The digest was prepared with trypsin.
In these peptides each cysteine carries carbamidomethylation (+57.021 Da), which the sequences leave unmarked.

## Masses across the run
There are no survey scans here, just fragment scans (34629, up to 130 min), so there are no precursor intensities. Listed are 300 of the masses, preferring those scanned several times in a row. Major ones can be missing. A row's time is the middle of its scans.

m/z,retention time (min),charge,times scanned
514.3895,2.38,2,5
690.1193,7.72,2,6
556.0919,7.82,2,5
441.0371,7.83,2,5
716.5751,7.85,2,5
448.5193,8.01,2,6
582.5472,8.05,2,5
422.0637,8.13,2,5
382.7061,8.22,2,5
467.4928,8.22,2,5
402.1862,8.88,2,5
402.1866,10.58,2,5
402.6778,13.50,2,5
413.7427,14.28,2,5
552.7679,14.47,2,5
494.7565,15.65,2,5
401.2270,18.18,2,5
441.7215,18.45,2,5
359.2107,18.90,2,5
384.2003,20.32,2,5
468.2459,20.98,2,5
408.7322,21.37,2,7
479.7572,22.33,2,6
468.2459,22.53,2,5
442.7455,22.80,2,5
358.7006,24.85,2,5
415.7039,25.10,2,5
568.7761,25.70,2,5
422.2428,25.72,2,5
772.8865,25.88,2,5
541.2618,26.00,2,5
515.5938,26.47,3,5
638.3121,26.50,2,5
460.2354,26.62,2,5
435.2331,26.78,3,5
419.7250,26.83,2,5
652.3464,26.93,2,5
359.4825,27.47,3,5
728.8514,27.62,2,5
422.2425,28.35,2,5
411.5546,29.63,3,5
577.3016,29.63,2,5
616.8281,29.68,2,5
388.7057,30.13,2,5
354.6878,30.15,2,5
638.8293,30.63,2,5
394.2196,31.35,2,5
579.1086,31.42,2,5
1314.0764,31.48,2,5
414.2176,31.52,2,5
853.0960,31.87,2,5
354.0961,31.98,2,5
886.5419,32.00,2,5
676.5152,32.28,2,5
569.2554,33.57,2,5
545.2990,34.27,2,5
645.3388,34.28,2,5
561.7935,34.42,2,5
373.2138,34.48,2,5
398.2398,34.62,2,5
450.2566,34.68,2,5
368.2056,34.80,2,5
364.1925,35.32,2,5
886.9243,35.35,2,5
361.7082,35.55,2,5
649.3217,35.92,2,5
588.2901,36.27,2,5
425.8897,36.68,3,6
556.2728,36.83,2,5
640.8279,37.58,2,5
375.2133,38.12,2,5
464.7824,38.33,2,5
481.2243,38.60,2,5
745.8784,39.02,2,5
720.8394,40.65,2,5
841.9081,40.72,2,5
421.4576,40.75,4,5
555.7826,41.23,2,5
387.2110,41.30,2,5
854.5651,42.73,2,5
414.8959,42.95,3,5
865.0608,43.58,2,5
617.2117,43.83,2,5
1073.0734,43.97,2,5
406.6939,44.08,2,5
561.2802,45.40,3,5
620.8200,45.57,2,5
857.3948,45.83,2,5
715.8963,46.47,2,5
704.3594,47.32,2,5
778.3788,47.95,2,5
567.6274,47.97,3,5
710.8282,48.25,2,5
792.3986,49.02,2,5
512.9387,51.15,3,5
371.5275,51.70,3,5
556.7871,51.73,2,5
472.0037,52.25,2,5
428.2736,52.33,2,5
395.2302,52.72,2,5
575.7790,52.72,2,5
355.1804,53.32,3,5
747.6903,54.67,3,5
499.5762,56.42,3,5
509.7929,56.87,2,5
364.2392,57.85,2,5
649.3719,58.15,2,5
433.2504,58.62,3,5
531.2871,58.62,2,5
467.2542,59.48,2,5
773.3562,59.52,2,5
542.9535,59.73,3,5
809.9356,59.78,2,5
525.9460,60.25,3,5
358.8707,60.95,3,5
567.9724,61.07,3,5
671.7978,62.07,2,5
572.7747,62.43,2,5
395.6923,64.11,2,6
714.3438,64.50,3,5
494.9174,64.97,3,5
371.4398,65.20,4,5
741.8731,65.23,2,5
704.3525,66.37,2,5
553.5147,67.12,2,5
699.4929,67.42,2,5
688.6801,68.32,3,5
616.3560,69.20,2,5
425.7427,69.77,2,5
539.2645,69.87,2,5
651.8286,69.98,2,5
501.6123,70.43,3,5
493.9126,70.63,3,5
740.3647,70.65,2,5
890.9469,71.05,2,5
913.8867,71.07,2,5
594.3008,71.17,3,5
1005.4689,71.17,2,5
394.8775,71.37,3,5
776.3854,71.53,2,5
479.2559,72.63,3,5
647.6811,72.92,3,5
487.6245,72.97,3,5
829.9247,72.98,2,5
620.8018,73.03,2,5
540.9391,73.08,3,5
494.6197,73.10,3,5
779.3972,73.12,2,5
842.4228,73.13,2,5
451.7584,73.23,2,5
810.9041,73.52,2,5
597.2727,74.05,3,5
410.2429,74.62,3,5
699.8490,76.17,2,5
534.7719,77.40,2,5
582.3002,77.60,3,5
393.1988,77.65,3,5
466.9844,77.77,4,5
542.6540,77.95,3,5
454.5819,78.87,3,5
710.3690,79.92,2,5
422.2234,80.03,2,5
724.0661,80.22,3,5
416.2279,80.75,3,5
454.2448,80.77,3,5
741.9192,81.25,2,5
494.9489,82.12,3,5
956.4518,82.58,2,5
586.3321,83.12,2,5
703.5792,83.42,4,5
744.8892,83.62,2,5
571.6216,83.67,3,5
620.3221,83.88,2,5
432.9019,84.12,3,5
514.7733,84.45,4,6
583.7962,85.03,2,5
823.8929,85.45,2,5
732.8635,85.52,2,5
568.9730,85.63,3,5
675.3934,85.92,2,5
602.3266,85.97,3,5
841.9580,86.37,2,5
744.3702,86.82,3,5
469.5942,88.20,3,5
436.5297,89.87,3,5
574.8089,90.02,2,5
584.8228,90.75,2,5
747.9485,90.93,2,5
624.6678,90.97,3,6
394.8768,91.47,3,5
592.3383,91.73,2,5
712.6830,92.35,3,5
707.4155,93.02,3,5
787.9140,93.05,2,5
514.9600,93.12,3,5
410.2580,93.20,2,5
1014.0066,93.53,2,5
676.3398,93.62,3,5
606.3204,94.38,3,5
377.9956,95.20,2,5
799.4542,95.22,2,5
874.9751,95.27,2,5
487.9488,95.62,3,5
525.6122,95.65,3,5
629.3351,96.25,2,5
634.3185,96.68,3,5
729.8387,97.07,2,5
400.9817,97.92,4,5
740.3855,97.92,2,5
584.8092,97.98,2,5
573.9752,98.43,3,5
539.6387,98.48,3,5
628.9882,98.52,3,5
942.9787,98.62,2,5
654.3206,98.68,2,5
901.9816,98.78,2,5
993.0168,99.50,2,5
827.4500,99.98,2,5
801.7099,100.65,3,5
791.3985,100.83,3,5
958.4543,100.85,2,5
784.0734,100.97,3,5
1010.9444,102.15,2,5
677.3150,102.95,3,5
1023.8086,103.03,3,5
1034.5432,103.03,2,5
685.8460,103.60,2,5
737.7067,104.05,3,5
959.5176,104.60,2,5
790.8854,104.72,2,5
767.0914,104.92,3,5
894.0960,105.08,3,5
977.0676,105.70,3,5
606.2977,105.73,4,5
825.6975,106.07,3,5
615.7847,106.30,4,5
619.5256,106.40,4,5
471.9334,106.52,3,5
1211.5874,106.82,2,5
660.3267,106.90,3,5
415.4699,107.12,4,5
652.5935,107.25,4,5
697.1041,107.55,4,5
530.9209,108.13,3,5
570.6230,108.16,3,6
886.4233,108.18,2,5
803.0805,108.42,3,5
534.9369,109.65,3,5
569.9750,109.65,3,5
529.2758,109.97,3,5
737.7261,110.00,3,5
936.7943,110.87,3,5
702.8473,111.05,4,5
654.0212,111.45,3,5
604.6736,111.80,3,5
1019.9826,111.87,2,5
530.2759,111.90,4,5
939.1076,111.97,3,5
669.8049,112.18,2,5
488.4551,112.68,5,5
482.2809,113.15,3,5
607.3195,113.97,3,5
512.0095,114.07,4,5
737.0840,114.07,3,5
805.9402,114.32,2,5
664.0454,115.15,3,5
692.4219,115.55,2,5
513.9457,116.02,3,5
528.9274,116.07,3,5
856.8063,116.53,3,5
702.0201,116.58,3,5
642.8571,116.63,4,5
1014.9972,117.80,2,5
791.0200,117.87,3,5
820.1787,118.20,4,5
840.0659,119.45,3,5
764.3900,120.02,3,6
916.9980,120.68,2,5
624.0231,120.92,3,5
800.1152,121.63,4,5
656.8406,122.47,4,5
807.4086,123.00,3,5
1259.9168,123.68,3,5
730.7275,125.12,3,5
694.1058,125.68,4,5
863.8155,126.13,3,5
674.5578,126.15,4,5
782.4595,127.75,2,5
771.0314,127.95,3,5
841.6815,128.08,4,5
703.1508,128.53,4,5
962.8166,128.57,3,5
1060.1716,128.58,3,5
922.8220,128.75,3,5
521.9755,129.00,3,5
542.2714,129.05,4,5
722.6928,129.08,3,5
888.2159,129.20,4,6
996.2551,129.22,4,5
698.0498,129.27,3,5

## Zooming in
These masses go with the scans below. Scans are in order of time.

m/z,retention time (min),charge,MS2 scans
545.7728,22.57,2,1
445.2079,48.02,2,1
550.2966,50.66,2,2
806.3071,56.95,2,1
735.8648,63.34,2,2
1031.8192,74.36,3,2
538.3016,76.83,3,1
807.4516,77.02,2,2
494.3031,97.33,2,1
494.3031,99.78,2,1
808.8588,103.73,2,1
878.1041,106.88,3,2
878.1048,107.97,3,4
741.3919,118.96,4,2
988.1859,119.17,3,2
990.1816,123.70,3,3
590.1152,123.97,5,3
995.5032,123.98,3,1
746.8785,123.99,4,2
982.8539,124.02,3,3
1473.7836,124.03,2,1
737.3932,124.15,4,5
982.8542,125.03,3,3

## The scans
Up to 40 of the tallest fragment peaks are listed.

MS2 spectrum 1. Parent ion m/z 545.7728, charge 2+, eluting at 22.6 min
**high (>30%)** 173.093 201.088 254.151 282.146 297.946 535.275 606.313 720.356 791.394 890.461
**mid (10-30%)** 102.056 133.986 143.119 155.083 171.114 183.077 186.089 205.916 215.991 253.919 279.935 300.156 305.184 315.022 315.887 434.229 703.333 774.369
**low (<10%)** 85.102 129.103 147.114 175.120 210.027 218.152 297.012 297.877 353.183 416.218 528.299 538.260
Match: EAVANATESAK, near certain
Fragment annotation:
mz,ion
147.114,y1
218.152,y2
305.184,y3
434.229,y4
535.275,y5
606.313,y6
720.356,y7
791.394,y8
890.461,y9
201.088,b2
300.156,b3
129.103,y1-18
416.218,y4-18
703.333,y7-17
774.369,y8-17
183.077,b2-18
282.146,b3-18
353.183,b4-18
538.260,b6-18
102.056,a1
173.093,a2
143.119,int AV-28
171.114,int AV
186.089,int AN

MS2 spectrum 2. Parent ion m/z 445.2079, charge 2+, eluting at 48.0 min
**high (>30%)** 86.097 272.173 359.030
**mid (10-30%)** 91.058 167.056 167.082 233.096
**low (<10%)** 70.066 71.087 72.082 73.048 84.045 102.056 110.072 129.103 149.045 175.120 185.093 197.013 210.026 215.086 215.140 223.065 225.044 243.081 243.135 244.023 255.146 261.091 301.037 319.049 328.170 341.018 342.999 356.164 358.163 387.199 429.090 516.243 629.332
Match: EMIEDPR, near certain
Fragment annotation:
mz,ion
175.120,y1
272.173,y2
387.199,y3
516.243,y4
629.332,y5
261.091,b2
255.146,y2-17
243.081,b2-18
356.164,b3-18
102.056,a1
233.096,a2
215.140,int IE-28
243.135,int IE
358.163,int IED
70.066,Imm-P
84.045,Imm-E-18
86.097,Imm-L/I

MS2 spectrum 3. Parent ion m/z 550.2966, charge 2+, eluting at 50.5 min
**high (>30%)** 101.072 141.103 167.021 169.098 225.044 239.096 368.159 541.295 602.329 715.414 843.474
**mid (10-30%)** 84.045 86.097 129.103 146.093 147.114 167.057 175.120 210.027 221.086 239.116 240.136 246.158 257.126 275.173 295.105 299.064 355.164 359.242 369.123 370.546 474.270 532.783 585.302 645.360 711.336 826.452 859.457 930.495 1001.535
Match: QQQLQDLAR, near certain
Fragment annotation:
mz,ion
175.120,y1
246.158,y2
359.242,y3
474.270,y4
602.329,y5
715.414,y6
843.474,y7
257.126,b2
585.302,y5-17
826.452,y7-17
239.116,b2-18
368.159,b3-17
101.072,a1
541.295,p-18^2
84.045,Imm-Q-17
86.097,Imm-L/I

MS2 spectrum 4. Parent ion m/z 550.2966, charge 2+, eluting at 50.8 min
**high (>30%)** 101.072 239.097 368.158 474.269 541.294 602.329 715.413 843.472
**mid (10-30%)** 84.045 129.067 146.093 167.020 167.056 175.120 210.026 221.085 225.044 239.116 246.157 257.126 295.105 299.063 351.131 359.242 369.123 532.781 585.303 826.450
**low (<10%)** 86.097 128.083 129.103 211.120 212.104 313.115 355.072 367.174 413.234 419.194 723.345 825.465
The same precursor as scan 3 and at about the same time. The peaks in common include that scan's b2, y1, y2, y3, y4, y5, y6 and y7.
Match: QQQLQDLAR, near certain
Fragment annotation:
mz,ion
175.120,y1
246.157,y2
359.242,y3
474.269,y4
602.329,y5
715.413,y6
843.472,y7
257.126,b2
585.303,y5-17
825.465,y7-18
826.450,y7-17
413.234,y7-18^2
239.116,b2-18
367.174,b3-18
368.158,b3-17
723.345,b6-18
101.072,a1
541.294,p-18^2
84.045,Imm-Q-17
86.097,Imm-L/I

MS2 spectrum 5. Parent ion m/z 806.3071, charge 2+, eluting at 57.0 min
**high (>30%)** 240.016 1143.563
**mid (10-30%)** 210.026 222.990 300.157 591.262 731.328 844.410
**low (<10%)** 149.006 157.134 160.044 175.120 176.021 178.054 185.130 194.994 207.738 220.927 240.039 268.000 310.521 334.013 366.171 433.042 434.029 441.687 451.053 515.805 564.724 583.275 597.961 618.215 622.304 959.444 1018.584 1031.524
Match: none found

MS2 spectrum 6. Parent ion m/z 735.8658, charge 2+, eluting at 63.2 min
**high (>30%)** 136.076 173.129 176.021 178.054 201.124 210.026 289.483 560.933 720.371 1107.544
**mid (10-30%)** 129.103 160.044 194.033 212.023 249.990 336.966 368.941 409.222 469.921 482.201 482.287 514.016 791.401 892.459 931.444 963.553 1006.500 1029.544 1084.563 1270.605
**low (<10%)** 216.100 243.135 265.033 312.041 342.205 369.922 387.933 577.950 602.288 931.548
Match: TVYTNTAPVDAYR, near certain
Fragment annotation:
mz,ion
409.222,y3
720.371,y6
791.401,y7
892.459,y8
1006.500,y9
1107.544,y10
1270.605,y11
201.124,b2
173.129,a2
136.076,Imm-Y

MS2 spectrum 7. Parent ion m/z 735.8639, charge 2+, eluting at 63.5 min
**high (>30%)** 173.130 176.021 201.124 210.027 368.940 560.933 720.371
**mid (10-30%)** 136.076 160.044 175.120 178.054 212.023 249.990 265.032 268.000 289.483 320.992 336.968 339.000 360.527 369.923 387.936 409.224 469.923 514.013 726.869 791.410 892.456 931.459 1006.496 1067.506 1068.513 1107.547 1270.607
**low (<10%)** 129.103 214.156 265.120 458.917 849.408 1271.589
The same precursor as scan 6 and at about the same time. The peaks in common include scan 6's b2, y3, y6, y7, y8, y9, y10 and y11.
Match: TVYTNTAPVDAYR, near certain
Fragment annotation:
mz,ion
175.120,y1
409.224,y3
720.371,y6
791.410,y7
892.456,y8
1006.496,y9
1107.547,y10
1270.607,y11
201.124,b2
173.130,a2
726.869,p-18^2
136.076,Imm-Y

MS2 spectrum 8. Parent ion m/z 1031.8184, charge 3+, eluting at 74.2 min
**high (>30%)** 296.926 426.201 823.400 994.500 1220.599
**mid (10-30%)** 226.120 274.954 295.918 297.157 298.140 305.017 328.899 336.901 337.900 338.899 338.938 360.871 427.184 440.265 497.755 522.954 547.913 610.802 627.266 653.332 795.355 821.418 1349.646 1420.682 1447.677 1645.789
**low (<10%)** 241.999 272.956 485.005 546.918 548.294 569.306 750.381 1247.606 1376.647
Match: EAPAEEPAPQQEVAPQAEPEPQAEEPAPR picked at isotope +1, very likely
Fragment annotation:
mz,ion
440.265,y4
569.306,y5
994.500,y9
497.755,y9^2
1220.599,y11
610.802,y11^2
1349.646,y12
1420.682,y13
1645.789,y15
823.400,y15^2
298.140,b3
627.266,b6
795.355,b8
1376.647,b13
1447.677,b14
226.120,int PQ
297.157,int APQ
426.201,int PQAE
427.184,int PAEE
653.332,int PQQEVA

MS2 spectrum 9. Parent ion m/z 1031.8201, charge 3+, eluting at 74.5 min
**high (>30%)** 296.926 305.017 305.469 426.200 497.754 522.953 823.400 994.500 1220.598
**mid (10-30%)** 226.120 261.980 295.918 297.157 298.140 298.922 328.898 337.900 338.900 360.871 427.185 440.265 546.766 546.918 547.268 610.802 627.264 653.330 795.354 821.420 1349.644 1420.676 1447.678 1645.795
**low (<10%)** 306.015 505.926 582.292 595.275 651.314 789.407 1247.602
Match: EAPAEEPAPQQEVAPQAEPEPQAEEPAPR picked at isotope +1, very likely
Fragment annotation:
mz,ion
440.265,y4
994.500,y9
497.754,y9^2
1220.598,y11
610.802,y11^2
1349.644,y12
1420.676,y13
1645.795,y15
823.400,y15^2
298.140,b3
627.264,b6
795.354,b8
1447.678,b14
297.157,int APQ
426.200,int PQAE
427.185,int PAEE
582.292,int PQQEV
595.275,int PAEEPA
651.314,int PAPQQE
653.330,int PQQEVA

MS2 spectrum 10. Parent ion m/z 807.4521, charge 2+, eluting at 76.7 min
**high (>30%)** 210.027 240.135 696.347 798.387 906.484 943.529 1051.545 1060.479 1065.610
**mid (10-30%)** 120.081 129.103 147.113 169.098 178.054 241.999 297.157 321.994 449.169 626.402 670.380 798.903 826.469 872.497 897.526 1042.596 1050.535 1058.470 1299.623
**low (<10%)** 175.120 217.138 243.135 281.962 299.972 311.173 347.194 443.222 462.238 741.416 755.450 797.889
Match: IEAEKVAAAQALAAEK picked at isotope +1, very likely
Fragment annotation:
mz,ion
147.113,y1
347.194,y3
872.497,y9
943.529,y10
1042.596,y11
243.135,b2
443.222,b4
670.380,b6
741.416,b7
129.103,y1-18

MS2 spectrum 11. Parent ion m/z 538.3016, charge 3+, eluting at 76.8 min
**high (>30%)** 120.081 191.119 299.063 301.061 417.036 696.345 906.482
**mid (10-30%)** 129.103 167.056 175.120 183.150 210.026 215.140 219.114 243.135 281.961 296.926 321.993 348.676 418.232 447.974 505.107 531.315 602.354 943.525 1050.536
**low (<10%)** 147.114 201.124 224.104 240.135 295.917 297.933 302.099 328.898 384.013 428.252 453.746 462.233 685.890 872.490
Match: IEAEKVAAAQALAAEK, likely; else LEAEKVAAAQALAAEK, long shot
Fragment annotation for the leading candidate:
mz,ion
147.114,y1
418.232,y4
531.315,y5
602.354,y6
872.490,y9
943.525,y10
685.890,y14^2
243.135,b2
129.103,y1-18
215.140,a2
Looks chimeric with: FADDLGSPIPHSAER, 3+, precursor 537.93. Ions: y1 175.120, b2 219.114, y4 462.233, y6 696.345, y8 906.482, y10 1050.536

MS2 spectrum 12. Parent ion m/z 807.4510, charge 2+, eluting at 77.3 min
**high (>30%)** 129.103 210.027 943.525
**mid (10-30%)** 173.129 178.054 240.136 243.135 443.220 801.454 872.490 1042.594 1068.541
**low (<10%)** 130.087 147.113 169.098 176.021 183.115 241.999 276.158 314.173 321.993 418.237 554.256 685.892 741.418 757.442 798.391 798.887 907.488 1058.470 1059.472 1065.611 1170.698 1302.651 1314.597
Match: IEAEKVAAAQALAAEK picked at isotope +1, near certain
Fragment annotation:
mz,ion
147.113,y1
276.158,y2
418.237,y4
801.454,y8
872.490,y9
943.525,y10
1042.594,y11
1170.698,y12
685.892,y14^2
243.135,b2
314.173,b3
443.220,b4
741.418,b7
129.103,y1-18
130.087,y1-17

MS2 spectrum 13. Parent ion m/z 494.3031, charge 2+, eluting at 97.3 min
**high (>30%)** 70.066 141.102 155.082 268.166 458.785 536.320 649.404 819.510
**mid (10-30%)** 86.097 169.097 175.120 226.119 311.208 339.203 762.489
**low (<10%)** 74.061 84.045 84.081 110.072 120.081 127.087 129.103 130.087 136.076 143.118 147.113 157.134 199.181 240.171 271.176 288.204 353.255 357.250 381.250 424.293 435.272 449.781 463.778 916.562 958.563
Match: APGLITFLR, near certain
Fragment annotation:
mz,ion
175.120,y1
288.204,y2
435.272,y3
536.320,y4
649.404,y5
762.489,y6
819.510,y7
916.562,y8
458.785,y8^2
169.097,b2
226.119,b3
339.203,b4
271.176,y2-17
449.781,y8-18^2
141.102,a2
311.208,a4
127.087,int PG-28
155.082,int PG
268.166,int PGL
381.250,int PGLI
70.066,Imm-P
74.061,Imm-T
86.097,Imm-L/I
120.081,Imm-F

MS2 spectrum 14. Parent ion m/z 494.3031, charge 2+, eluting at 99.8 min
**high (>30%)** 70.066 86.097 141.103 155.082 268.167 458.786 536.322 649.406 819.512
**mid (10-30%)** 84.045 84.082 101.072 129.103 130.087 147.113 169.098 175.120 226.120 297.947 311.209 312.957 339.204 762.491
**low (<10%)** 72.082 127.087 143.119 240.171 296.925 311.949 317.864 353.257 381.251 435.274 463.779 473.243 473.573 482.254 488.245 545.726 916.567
The same precursor as scan 13, but 2 min later. Recurring here: scan 13's y1, y3, y4, y5, y6, y7, y8 and y8^2.
Match: APGLITFLR, near certain
Fragment annotation:
mz,ion
175.120,y1
435.274,y3
536.322,y4
649.406,y5
762.491,y6
819.512,y7
916.567,y8
458.786,y8^2
169.098,b2
226.120,b3
339.204,b4
141.103,a2
311.209,a4
127.087,int PG-28
155.082,int PG
268.167,int PGL
381.251,int PGLI
70.066,Imm-P
86.097,Imm-L/I

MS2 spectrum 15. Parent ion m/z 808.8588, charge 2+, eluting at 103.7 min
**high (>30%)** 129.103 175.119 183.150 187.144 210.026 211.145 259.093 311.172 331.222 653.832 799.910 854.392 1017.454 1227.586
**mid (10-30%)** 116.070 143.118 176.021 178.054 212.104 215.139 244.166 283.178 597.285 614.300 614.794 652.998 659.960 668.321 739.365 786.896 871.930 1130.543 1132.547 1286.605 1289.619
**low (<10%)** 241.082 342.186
Match: EEMPIYDAAMQYR, near certain
Fragment annotation:
mz,ion
175.119,y1
597.285,y4
668.321,y5
739.365,y6
854.392,y7
1017.454,y8
1130.543,y9
1227.586,y10
614.300,y10^2
259.093,b2
241.082,b2-18
342.186,int MPI

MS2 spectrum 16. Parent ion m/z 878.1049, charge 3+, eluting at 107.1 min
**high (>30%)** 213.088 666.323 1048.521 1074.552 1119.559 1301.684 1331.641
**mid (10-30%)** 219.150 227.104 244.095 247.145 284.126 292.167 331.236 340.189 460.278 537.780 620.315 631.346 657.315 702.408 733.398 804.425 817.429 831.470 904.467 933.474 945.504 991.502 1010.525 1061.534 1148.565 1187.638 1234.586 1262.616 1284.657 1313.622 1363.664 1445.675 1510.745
Match: KYPEITVNELNPDAGSSDEIEAIK, near certain
Fragment annotation:
mz,ion
331.236,y3
460.278,y4
702.408,y6
817.429,y7
904.467,y8
991.502,y9
1048.521,y10
1119.559,y11
1234.586,y12
1331.641,y13
666.323,y13^2
1445.675,y14
292.167,b2
631.346,b5
831.470,b7
945.504,b8
1074.552,b9
537.780,b9^2
1187.638,b10
1301.684,b11
1313.622,y13-18
657.315,y13-18^2
1284.657,b11-17
213.088,int PD
227.104,int PE
244.095,int NE
284.126,int PDA
340.189,int PEI
Looks chimeric with: VFFTNSGAEALECAIK, 2+, precursor 878.93. Ions: b2 247.145, y5 620.315, y6 733.398, y8 933.474, y10 1061.534, y11 1148.565, y12 1262.616, y13 1363.664

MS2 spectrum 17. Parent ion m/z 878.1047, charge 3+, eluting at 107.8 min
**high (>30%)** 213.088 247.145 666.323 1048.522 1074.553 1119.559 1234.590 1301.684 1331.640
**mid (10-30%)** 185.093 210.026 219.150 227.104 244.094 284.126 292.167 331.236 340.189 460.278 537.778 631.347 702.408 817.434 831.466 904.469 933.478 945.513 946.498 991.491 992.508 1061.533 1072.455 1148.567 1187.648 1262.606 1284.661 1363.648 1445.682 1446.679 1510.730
Same precursor as scan 16. Shared peaks include that scan's y8, y9, y10, y11, y12, y13, y13^2 and y14.
Match: KYPEITVNELNPDAGSSDEIEAIK, near certain
Fragment annotation:
mz,ion
331.236,y3
460.278,y4
702.408,y6
817.434,y7
904.469,y8
991.491,y9
1048.522,y10
1119.559,y11
1234.590,y12
1331.640,y13
666.323,y13^2
1445.682,y14
292.167,b2
631.347,b5
831.466,b7
945.513,b8
1074.553,b9
537.778,b9^2
1187.648,b10
1301.684,b11
1284.661,b11-17
185.093,int PD-28
213.088,int PD
227.104,int PE
244.094,int NE
284.126,int PDA
340.189,int PEI
1446.679,y14 isotope
Looks chimeric with: VFFTNSGAEALECAIK, 2+, precursor 878.93. Ions: b2 247.145, y8 933.478, y10 1061.533, y11 1148.567, y12 1262.606, y14 1510.730

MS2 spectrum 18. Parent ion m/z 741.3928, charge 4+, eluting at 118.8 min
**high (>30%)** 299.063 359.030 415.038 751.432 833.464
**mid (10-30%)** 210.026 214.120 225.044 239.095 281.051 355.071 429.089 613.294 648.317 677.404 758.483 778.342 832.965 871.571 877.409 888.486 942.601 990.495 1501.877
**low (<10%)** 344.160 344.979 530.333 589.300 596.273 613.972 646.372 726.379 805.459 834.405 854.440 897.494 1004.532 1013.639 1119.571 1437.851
Match: NVQDGVIGATSQQYPLMM[Oxidation]AALGIEAIKK, toss-up; else NVQDGVIGATSQQYPLM[Oxidation]MAALGIEAIKK, toss-up
Fragment annotation for the leading candidate:
mz,ion
758.483,y7
871.571,y8
942.601,y9
1013.639,y10
646.372,y12^2
1501.877,y14
751.432,y14^2
832.965,y15^2
1004.532,y18^2
214.120,b2
613.294,b6
726.379,b7
854.440,b9
1437.851,y14-64
888.486,y16-17^2
596.273,b6-17
344.160,int SQQ
833.464,y15^2 isotope

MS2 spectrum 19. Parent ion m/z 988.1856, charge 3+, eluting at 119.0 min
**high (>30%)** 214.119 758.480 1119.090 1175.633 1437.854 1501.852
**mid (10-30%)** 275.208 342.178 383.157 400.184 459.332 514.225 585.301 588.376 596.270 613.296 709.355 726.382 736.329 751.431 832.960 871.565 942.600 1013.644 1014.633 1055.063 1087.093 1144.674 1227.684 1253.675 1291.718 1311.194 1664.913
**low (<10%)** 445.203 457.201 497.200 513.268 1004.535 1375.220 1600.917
Match: NVQDGVIGATSQQYPLM[Oxidation]MAALGIEAIKK, very likely; else NVQDGVIGATSQQYPLMM[Oxidation]AALGIEAIKK, long shot
Fragment annotation for the leading candidate:
mz,ion
275.208,y2
459.332,y4
588.376,y5
758.480,y7
871.565,y8
942.600,y9
1013.644,y10
1144.674,y11
1291.718,y12
1501.852,y14
751.431,y14^2
1664.913,y15
832.960,y15^2
1004.535,y18^2
1055.063,y19^2
1119.090,y21^2
1175.633,y22^2
1253.675,y24^2
1311.194,y25^2
1375.220,y26^2
214.119,b2
342.178,b3
457.201,b4
514.225,b5
613.296,b6
726.382,b7
1437.854,y14-64
1600.917,y15-64
1087.093,y21-64^2
497.200,b5-17
596.270,b6-17
709.355,b7-17
585.301,a6
400.184,int VQDG
445.203,int TSQQ

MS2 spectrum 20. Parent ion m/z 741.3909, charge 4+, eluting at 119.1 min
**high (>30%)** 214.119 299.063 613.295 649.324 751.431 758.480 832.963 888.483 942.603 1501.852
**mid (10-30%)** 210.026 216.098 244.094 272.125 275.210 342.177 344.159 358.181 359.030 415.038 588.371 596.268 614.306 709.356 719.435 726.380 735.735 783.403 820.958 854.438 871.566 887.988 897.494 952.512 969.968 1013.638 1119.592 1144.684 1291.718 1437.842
The same neutral mass as scan 19, at another charge and at about the same time. Recurring here: that scan's y8, y9, y10, y11, y12, y14, y14^2 and y15^2.
Match: NVQDGVIGATSQQYPLM[Oxidation]MAALGIEAIKK, very likely; else NVQDGVIGATSQQYPLMM[Oxidation]AALGIEAIKK, long shot
Fragment annotation for the leading candidate:
mz,ion
275.210,y2
588.371,y5
758.480,y7
871.566,y8
942.603,y9
1013.638,y10
1144.684,y11
1291.718,y12
1501.852,y14
751.431,y14^2
832.963,y15^2
214.119,b2
342.177,b3
613.295,b6
726.380,b7
783.403,b8
854.438,b9
719.435,y14-64^2
887.988,y16-18^2
888.483,y16-17^2
952.512,y17-17^2
596.268,b6-17
709.356,b7-17
216.098,int SQ
244.094,int QD
272.125,int DGV
344.159,int SQQ
358.181,int PLM[Oxidation]

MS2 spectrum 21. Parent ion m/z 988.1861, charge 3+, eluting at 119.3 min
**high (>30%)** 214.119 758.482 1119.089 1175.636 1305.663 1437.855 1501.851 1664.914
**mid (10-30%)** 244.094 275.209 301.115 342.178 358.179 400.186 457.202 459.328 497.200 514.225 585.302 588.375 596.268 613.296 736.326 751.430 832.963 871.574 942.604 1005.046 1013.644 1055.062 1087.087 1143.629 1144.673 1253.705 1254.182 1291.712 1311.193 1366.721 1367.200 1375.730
Same precursor as scan 19 and at about the same time. Shared peaks include that scan's y14, y14^2, y15, y15^2, y19^2, y21^2, y22^2 and y25^2.
Match: NVQDGVIGATSQQYPLM[Oxidation]MAALGIEAIKK, very likely; else NVQDGVIGATSQQYPLMM[Oxidation]AALGIEAIKK, long shot
Fragment annotation for the leading candidate:
mz,ion
275.209,y2
459.328,y4
588.375,y5
758.482,y7
871.574,y8
942.604,y9
1013.644,y10
1144.673,y11
1291.712,y12
1501.851,y14
751.430,y14^2
1664.914,y15
832.963,y15^2
1055.062,y19^2
1119.089,y21^2
1175.636,y22^2
1311.193,y25^2
214.119,b2
342.178,b3
457.202,b4
514.225,b5
613.296,b6
1437.855,y14-64
1087.087,y21-64^2
1143.629,y22-64^2
1366.721,y26-17^2
497.200,b5-17
596.268,b6-17
585.302,a6
244.094,int QD
301.115,int QDG
358.179,int PLM[Oxidation]
400.186,int VQDG

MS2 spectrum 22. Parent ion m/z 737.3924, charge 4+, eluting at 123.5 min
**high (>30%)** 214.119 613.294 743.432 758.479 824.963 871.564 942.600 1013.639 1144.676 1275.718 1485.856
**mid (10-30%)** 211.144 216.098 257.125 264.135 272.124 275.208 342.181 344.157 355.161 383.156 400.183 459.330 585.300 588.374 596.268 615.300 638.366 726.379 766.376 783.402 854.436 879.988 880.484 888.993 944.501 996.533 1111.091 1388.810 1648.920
Compared with scan 20, this peptide measures about 15.99 Da lighter. Shared peaks include scan 20's b9, y2, y5, y7, y8, y9, y10 and y11. Moved by the same mass, divided by the ion's charge: that scan's y12 to 1275.718, y14 to 1485.856, y14^2 to 743.432, y15^2 to 824.963.
Match: NVQDGVIGATSQQYPLMMAALGIEAIKK, near certain
Fragment annotation:
mz,ion
275.208,y2
459.330,y4
588.374,y5
758.479,y7
871.564,y8
942.600,y9
1013.639,y10
1144.676,y11
1275.718,y12
638.366,y12^2
1388.810,y13
1485.856,y14
743.432,y14^2
1648.920,y15
824.963,y15^2
888.993,y16^2
996.533,y18^2
1111.091,y21^2
214.119,b2
342.181,b3
613.294,b6
726.379,b7
783.402,b8
854.436,b9
879.988,y16-18^2
880.484,y16-17^2
944.501,y17-17^2
596.268,b6-17
766.376,b8-17
585.300,a6
211.144,int PL
216.098,int SQ
257.125,int QQ
272.124,int DGV
344.157,int SQQ
400.183,int VQDG
615.300,int PLMMAA

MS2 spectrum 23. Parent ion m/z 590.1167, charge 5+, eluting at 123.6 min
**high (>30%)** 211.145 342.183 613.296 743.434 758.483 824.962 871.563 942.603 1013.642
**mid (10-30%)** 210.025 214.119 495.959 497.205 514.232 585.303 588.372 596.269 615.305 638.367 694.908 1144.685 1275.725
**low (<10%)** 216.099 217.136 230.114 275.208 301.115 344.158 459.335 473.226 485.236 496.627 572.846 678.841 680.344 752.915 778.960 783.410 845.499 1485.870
The same neutral mass as scan 22, in a different charge state and at about the same time. Shared peaks include scan 22's y9, y10, y11, y12, y12^2, y14, y14^2 and y15^2.
Match: NVQDGVIGATSQQYPLMMAALGIEAIKK, near certain
Fragment annotation:
mz,ion
275.208,y2
459.335,y4
588.372,y5
758.483,y7
871.563,y8
942.603,y9
1013.642,y10
1144.685,y11
572.846,y11^2
1275.725,y12
638.367,y12^2
694.908,y13^2
1485.870,y14
743.434,y14^2
495.959,y14^3
824.962,y15^2
214.119,b2
342.183,b3
514.232,b5
613.296,b6
783.410,b8
497.205,b5-17
596.269,b6-17
585.303,a6
211.145,int PL
216.099,int SQ
230.114,int GAT
301.115,int QDG
344.158,int SQQ
473.226,int PLMM
615.305,int PLMMAA

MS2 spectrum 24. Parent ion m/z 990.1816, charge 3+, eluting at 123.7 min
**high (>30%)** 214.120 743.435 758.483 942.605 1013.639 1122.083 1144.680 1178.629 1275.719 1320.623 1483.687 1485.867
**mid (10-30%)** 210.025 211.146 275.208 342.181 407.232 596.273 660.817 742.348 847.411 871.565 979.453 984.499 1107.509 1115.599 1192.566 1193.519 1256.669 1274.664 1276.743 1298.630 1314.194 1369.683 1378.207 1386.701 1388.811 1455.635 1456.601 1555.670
Match: unassigned

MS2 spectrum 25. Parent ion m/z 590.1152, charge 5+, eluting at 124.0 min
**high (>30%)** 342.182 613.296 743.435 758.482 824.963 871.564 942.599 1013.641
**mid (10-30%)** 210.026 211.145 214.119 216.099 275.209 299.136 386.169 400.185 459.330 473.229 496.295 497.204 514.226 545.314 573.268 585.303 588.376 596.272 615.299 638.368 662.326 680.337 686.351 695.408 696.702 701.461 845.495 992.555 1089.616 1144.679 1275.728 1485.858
The same neutral mass as scan 22, in a different charge state. Recurring here: scan 22's y9, y10, y11, y12, y12^2, y14, y14^2 and y15^2.
Match: NVQDGVIGATSQQYPLMMAALGIEAIKK, near certain
Fragment annotation:
mz,ion
275.209,y2
459.330,y4
588.376,y5
701.461,y6
758.482,y7
871.564,y8
942.599,y9
1013.641,y10
1144.679,y11
1275.728,y12
638.368,y12^2
1485.858,y14
743.435,y14^2
824.963,y15^2
214.119,b2
342.182,b3
514.226,b5
613.296,b6
497.204,b5-17
596.272,b6-17
585.303,a6
211.145,int PL
216.099,int SQ
400.185,int VQDG
473.229,int PLMM
615.299,int PLMMAA

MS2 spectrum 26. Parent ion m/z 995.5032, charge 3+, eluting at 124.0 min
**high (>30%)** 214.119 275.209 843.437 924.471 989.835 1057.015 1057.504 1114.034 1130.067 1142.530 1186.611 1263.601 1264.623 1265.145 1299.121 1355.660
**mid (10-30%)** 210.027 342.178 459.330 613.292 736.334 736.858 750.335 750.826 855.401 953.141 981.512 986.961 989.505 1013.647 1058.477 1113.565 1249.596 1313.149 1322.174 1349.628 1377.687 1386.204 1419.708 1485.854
Match: not identified

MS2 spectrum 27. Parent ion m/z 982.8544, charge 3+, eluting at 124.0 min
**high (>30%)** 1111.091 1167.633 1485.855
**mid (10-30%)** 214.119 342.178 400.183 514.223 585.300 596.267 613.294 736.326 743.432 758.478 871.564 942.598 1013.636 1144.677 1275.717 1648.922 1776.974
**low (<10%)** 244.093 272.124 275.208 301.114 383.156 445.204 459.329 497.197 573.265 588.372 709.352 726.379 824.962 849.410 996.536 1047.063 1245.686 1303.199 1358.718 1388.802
The same neutral mass as scan 22, in a different charge state. Shared peaks include that scan's y12, y13, y14, y14^2, y15, y15^2, y18^2 and y21^2.
Match: NVQDGVIGATSQQYPLMMAALGIEAIKK, near certain
Fragment annotation:
mz,ion
275.208,y2
459.329,y4
588.372,y5
758.478,y7
871.564,y8
942.598,y9
1013.636,y10
1144.677,y11
1275.717,y12
1388.802,y13
1485.855,y14
743.432,y14^2
1648.922,y15
824.962,y15^2
1776.974,y16
996.536,y18^2
1047.063,y19^2
1111.091,y21^2
1167.633,y22^2
1245.686,y24^2
1303.199,y25^2
214.119,b2
342.178,b3
514.223,b5
613.294,b6
726.379,b7
1358.718,y26-17^2
497.197,b5-17
596.267,b6-17
709.352,b7-17
585.300,a6
244.093,int QD
272.124,int DGV
301.114,int QDG
400.183,int VQDG
445.204,int TSQQ

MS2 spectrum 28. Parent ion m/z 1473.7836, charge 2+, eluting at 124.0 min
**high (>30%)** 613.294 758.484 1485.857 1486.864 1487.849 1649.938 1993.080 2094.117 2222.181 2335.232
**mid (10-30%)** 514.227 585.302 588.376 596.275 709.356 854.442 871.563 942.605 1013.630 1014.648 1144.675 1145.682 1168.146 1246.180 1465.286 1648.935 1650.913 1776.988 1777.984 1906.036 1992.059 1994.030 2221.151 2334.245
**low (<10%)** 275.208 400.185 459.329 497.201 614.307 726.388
Same neutral mass as scan 23, in a different charge state and at about the same time. Shared peaks include that scan's y4, y5, y7, y8, y9, y10, y11 and y14.
Match: NVQDGVIGATSQQYPLMMAALGIEAIKK, very likely
Fragment annotation:
mz,ion
275.208,y2
459.329,y4
588.376,y5
758.484,y7
871.563,y8
942.605,y9
1013.630,y10
1144.675,y11
1485.857,y14
1648.935,y15
1776.988,y16
1992.059,y18
2221.151,y21
2334.245,y22
514.227,b5
613.294,b6
726.388,b7
854.442,b9
497.201,b5-17
596.275,b6-17
709.356,b7-17
585.302,a6
1465.286,p-17^2
400.185,int VQDG
1145.682,y11 isotope
1486.864,y14 isotope
1649.938,y15 isotope
1777.984,y16 isotope

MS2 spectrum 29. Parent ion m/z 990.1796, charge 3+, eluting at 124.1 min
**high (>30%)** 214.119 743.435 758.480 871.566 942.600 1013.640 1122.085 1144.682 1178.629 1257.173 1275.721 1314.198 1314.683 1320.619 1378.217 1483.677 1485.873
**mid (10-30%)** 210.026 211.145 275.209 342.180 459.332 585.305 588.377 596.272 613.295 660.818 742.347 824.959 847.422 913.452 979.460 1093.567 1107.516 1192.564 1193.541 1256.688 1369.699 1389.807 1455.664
Match: no confident match

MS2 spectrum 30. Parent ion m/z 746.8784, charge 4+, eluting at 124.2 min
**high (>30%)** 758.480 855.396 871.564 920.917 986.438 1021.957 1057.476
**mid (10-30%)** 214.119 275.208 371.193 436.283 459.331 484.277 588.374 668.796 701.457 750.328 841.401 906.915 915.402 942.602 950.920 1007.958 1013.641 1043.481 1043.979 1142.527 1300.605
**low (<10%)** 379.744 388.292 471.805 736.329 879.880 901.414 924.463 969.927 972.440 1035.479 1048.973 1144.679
Match: NVQDGVIGATSQQYPLMMAALGIEAIKK plus a potassium ion in place of a proton (+37.956 Da), site not determined, toss-up
Fragment annotation:
mz,ion
275.208,y2
388.292,y3
459.331,y4
588.374,y5
701.457,y6
758.480,y7
379.744,y7^2
871.564,y8
436.283,y8^2
942.602,y9
471.805,y9^2
1013.641,y10
1144.679,y11
924.463,y26^3
214.119,b2
371.193,int GIEA

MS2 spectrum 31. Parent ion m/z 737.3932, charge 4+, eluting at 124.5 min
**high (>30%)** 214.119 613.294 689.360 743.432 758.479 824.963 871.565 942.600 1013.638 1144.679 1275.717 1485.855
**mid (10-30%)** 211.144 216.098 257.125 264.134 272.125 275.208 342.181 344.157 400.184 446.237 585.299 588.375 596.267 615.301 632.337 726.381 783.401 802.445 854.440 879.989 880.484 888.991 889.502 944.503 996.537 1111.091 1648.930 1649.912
The same neutral mass as scan 27, at another charge and at about the same time. Shared peaks include scan 27's y11, y12, y14, y14^2, y15, y15^2, y18^2 and y21^2.
Match: NVQDGVIGATSQQYPLMMAALGIEAIKK, near certain
Fragment annotation:
mz,ion
275.208,y2
588.375,y5
758.479,y7
871.565,y8
942.600,y9
1013.638,y10
1144.679,y11
1275.717,y12
1485.855,y14
743.432,y14^2
1648.930,y15
824.963,y15^2
888.991,y16^2
996.537,y18^2
1111.091,y21^2
214.119,b2
342.181,b3
613.294,b6
726.381,b7
783.401,b8
854.440,b9
879.989,y16-18^2
880.484,y16-17^2
944.503,y17-17^2
596.267,b6-17
585.299,a6
211.144,int PL
216.098,int SQ
257.125,int QQ
272.125,int DGV
344.157,int SQQ
400.184,int VQDG
615.301,int PLMMAA

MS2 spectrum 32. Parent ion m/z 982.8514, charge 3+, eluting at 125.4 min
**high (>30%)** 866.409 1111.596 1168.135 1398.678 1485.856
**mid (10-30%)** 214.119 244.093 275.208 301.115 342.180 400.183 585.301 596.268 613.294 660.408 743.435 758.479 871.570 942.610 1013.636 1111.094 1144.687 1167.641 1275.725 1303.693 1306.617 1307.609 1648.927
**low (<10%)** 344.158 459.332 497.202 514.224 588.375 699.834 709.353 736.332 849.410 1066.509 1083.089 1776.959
Same neutral mass as scan 25, at another charge. Recurring here: scan 25's y7, y8, y9, y10, y11, y12, y14 and y14^2.
Match: NVQDGVIGATSQQYPLMMAALGIEAIKK, near certain
Fragment annotation:
mz,ion
275.208,y2
459.332,y4
588.375,y5
758.479,y7
871.570,y8
942.610,y9
1013.636,y10
1144.687,y11
1275.725,y12
1485.856,y14
743.435,y14^2
1648.927,y15
1776.959,y16
1111.094,y21^2
1167.641,y22^2
214.119,b2
342.180,b3
514.224,b5
613.294,b6
497.202,b5-17
596.268,b6-17
709.353,b7-17
585.301,a6
244.093,int QD
301.115,int QDG
344.158,int SQQ
400.183,int VQDG
1111.596,y21^2 isotope
1168.135,y22^2 isotope

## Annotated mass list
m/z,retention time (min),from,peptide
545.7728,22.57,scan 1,EAVANATESAK
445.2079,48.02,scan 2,EMIEDPR
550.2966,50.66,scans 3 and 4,QQQLQDLAR
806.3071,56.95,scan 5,unknown
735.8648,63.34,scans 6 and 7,TVYTNTAPVDAYR
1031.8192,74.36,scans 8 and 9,EAPAEEPAPQQEVAPQAEPEPQAEEPAPR picked at isotope +1
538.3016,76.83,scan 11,IEAEKVAAAQALAAEK (I or L uncertain)
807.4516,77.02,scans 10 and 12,IEAEKVAAAQALAAEK picked at isotope +1
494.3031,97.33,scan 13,APGLITFLR
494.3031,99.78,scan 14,APGLITFLR
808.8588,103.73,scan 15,EEMPIYDAAMQYR
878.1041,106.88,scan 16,KYPEITVNELNPDAGSSDEIEAIK
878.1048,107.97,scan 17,KYPEITVNELNPDAGSSDEIEAIK
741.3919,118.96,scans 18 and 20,NVQDGVIGATSQQYPLM[Oxidation]MAALGIEAIKK (site uncertain)
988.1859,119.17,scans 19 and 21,NVQDGVIGATSQQYPLM[Oxidation]MAALGIEAIKK (site uncertain)
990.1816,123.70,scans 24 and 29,unknown
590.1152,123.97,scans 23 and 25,NVQDGVIGATSQQYPLMMAALGIEAIKK
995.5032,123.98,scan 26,unknown
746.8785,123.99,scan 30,"NVQDGVIGATSQQYPLMMAALGIEAIKK plus a potassium ion in place of a proton (+37.956 Da), site not determined (only a guess)"
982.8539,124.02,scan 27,NVQDGVIGATSQQYPLMMAALGIEAIKK
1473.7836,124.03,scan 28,NVQDGVIGATSQQYPLMMAALGIEAIKK
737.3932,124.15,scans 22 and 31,NVQDGVIGATSQQYPLMMAALGIEAIKK
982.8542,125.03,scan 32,NVQDGVIGATSQQYPLMMAALGIEAIKK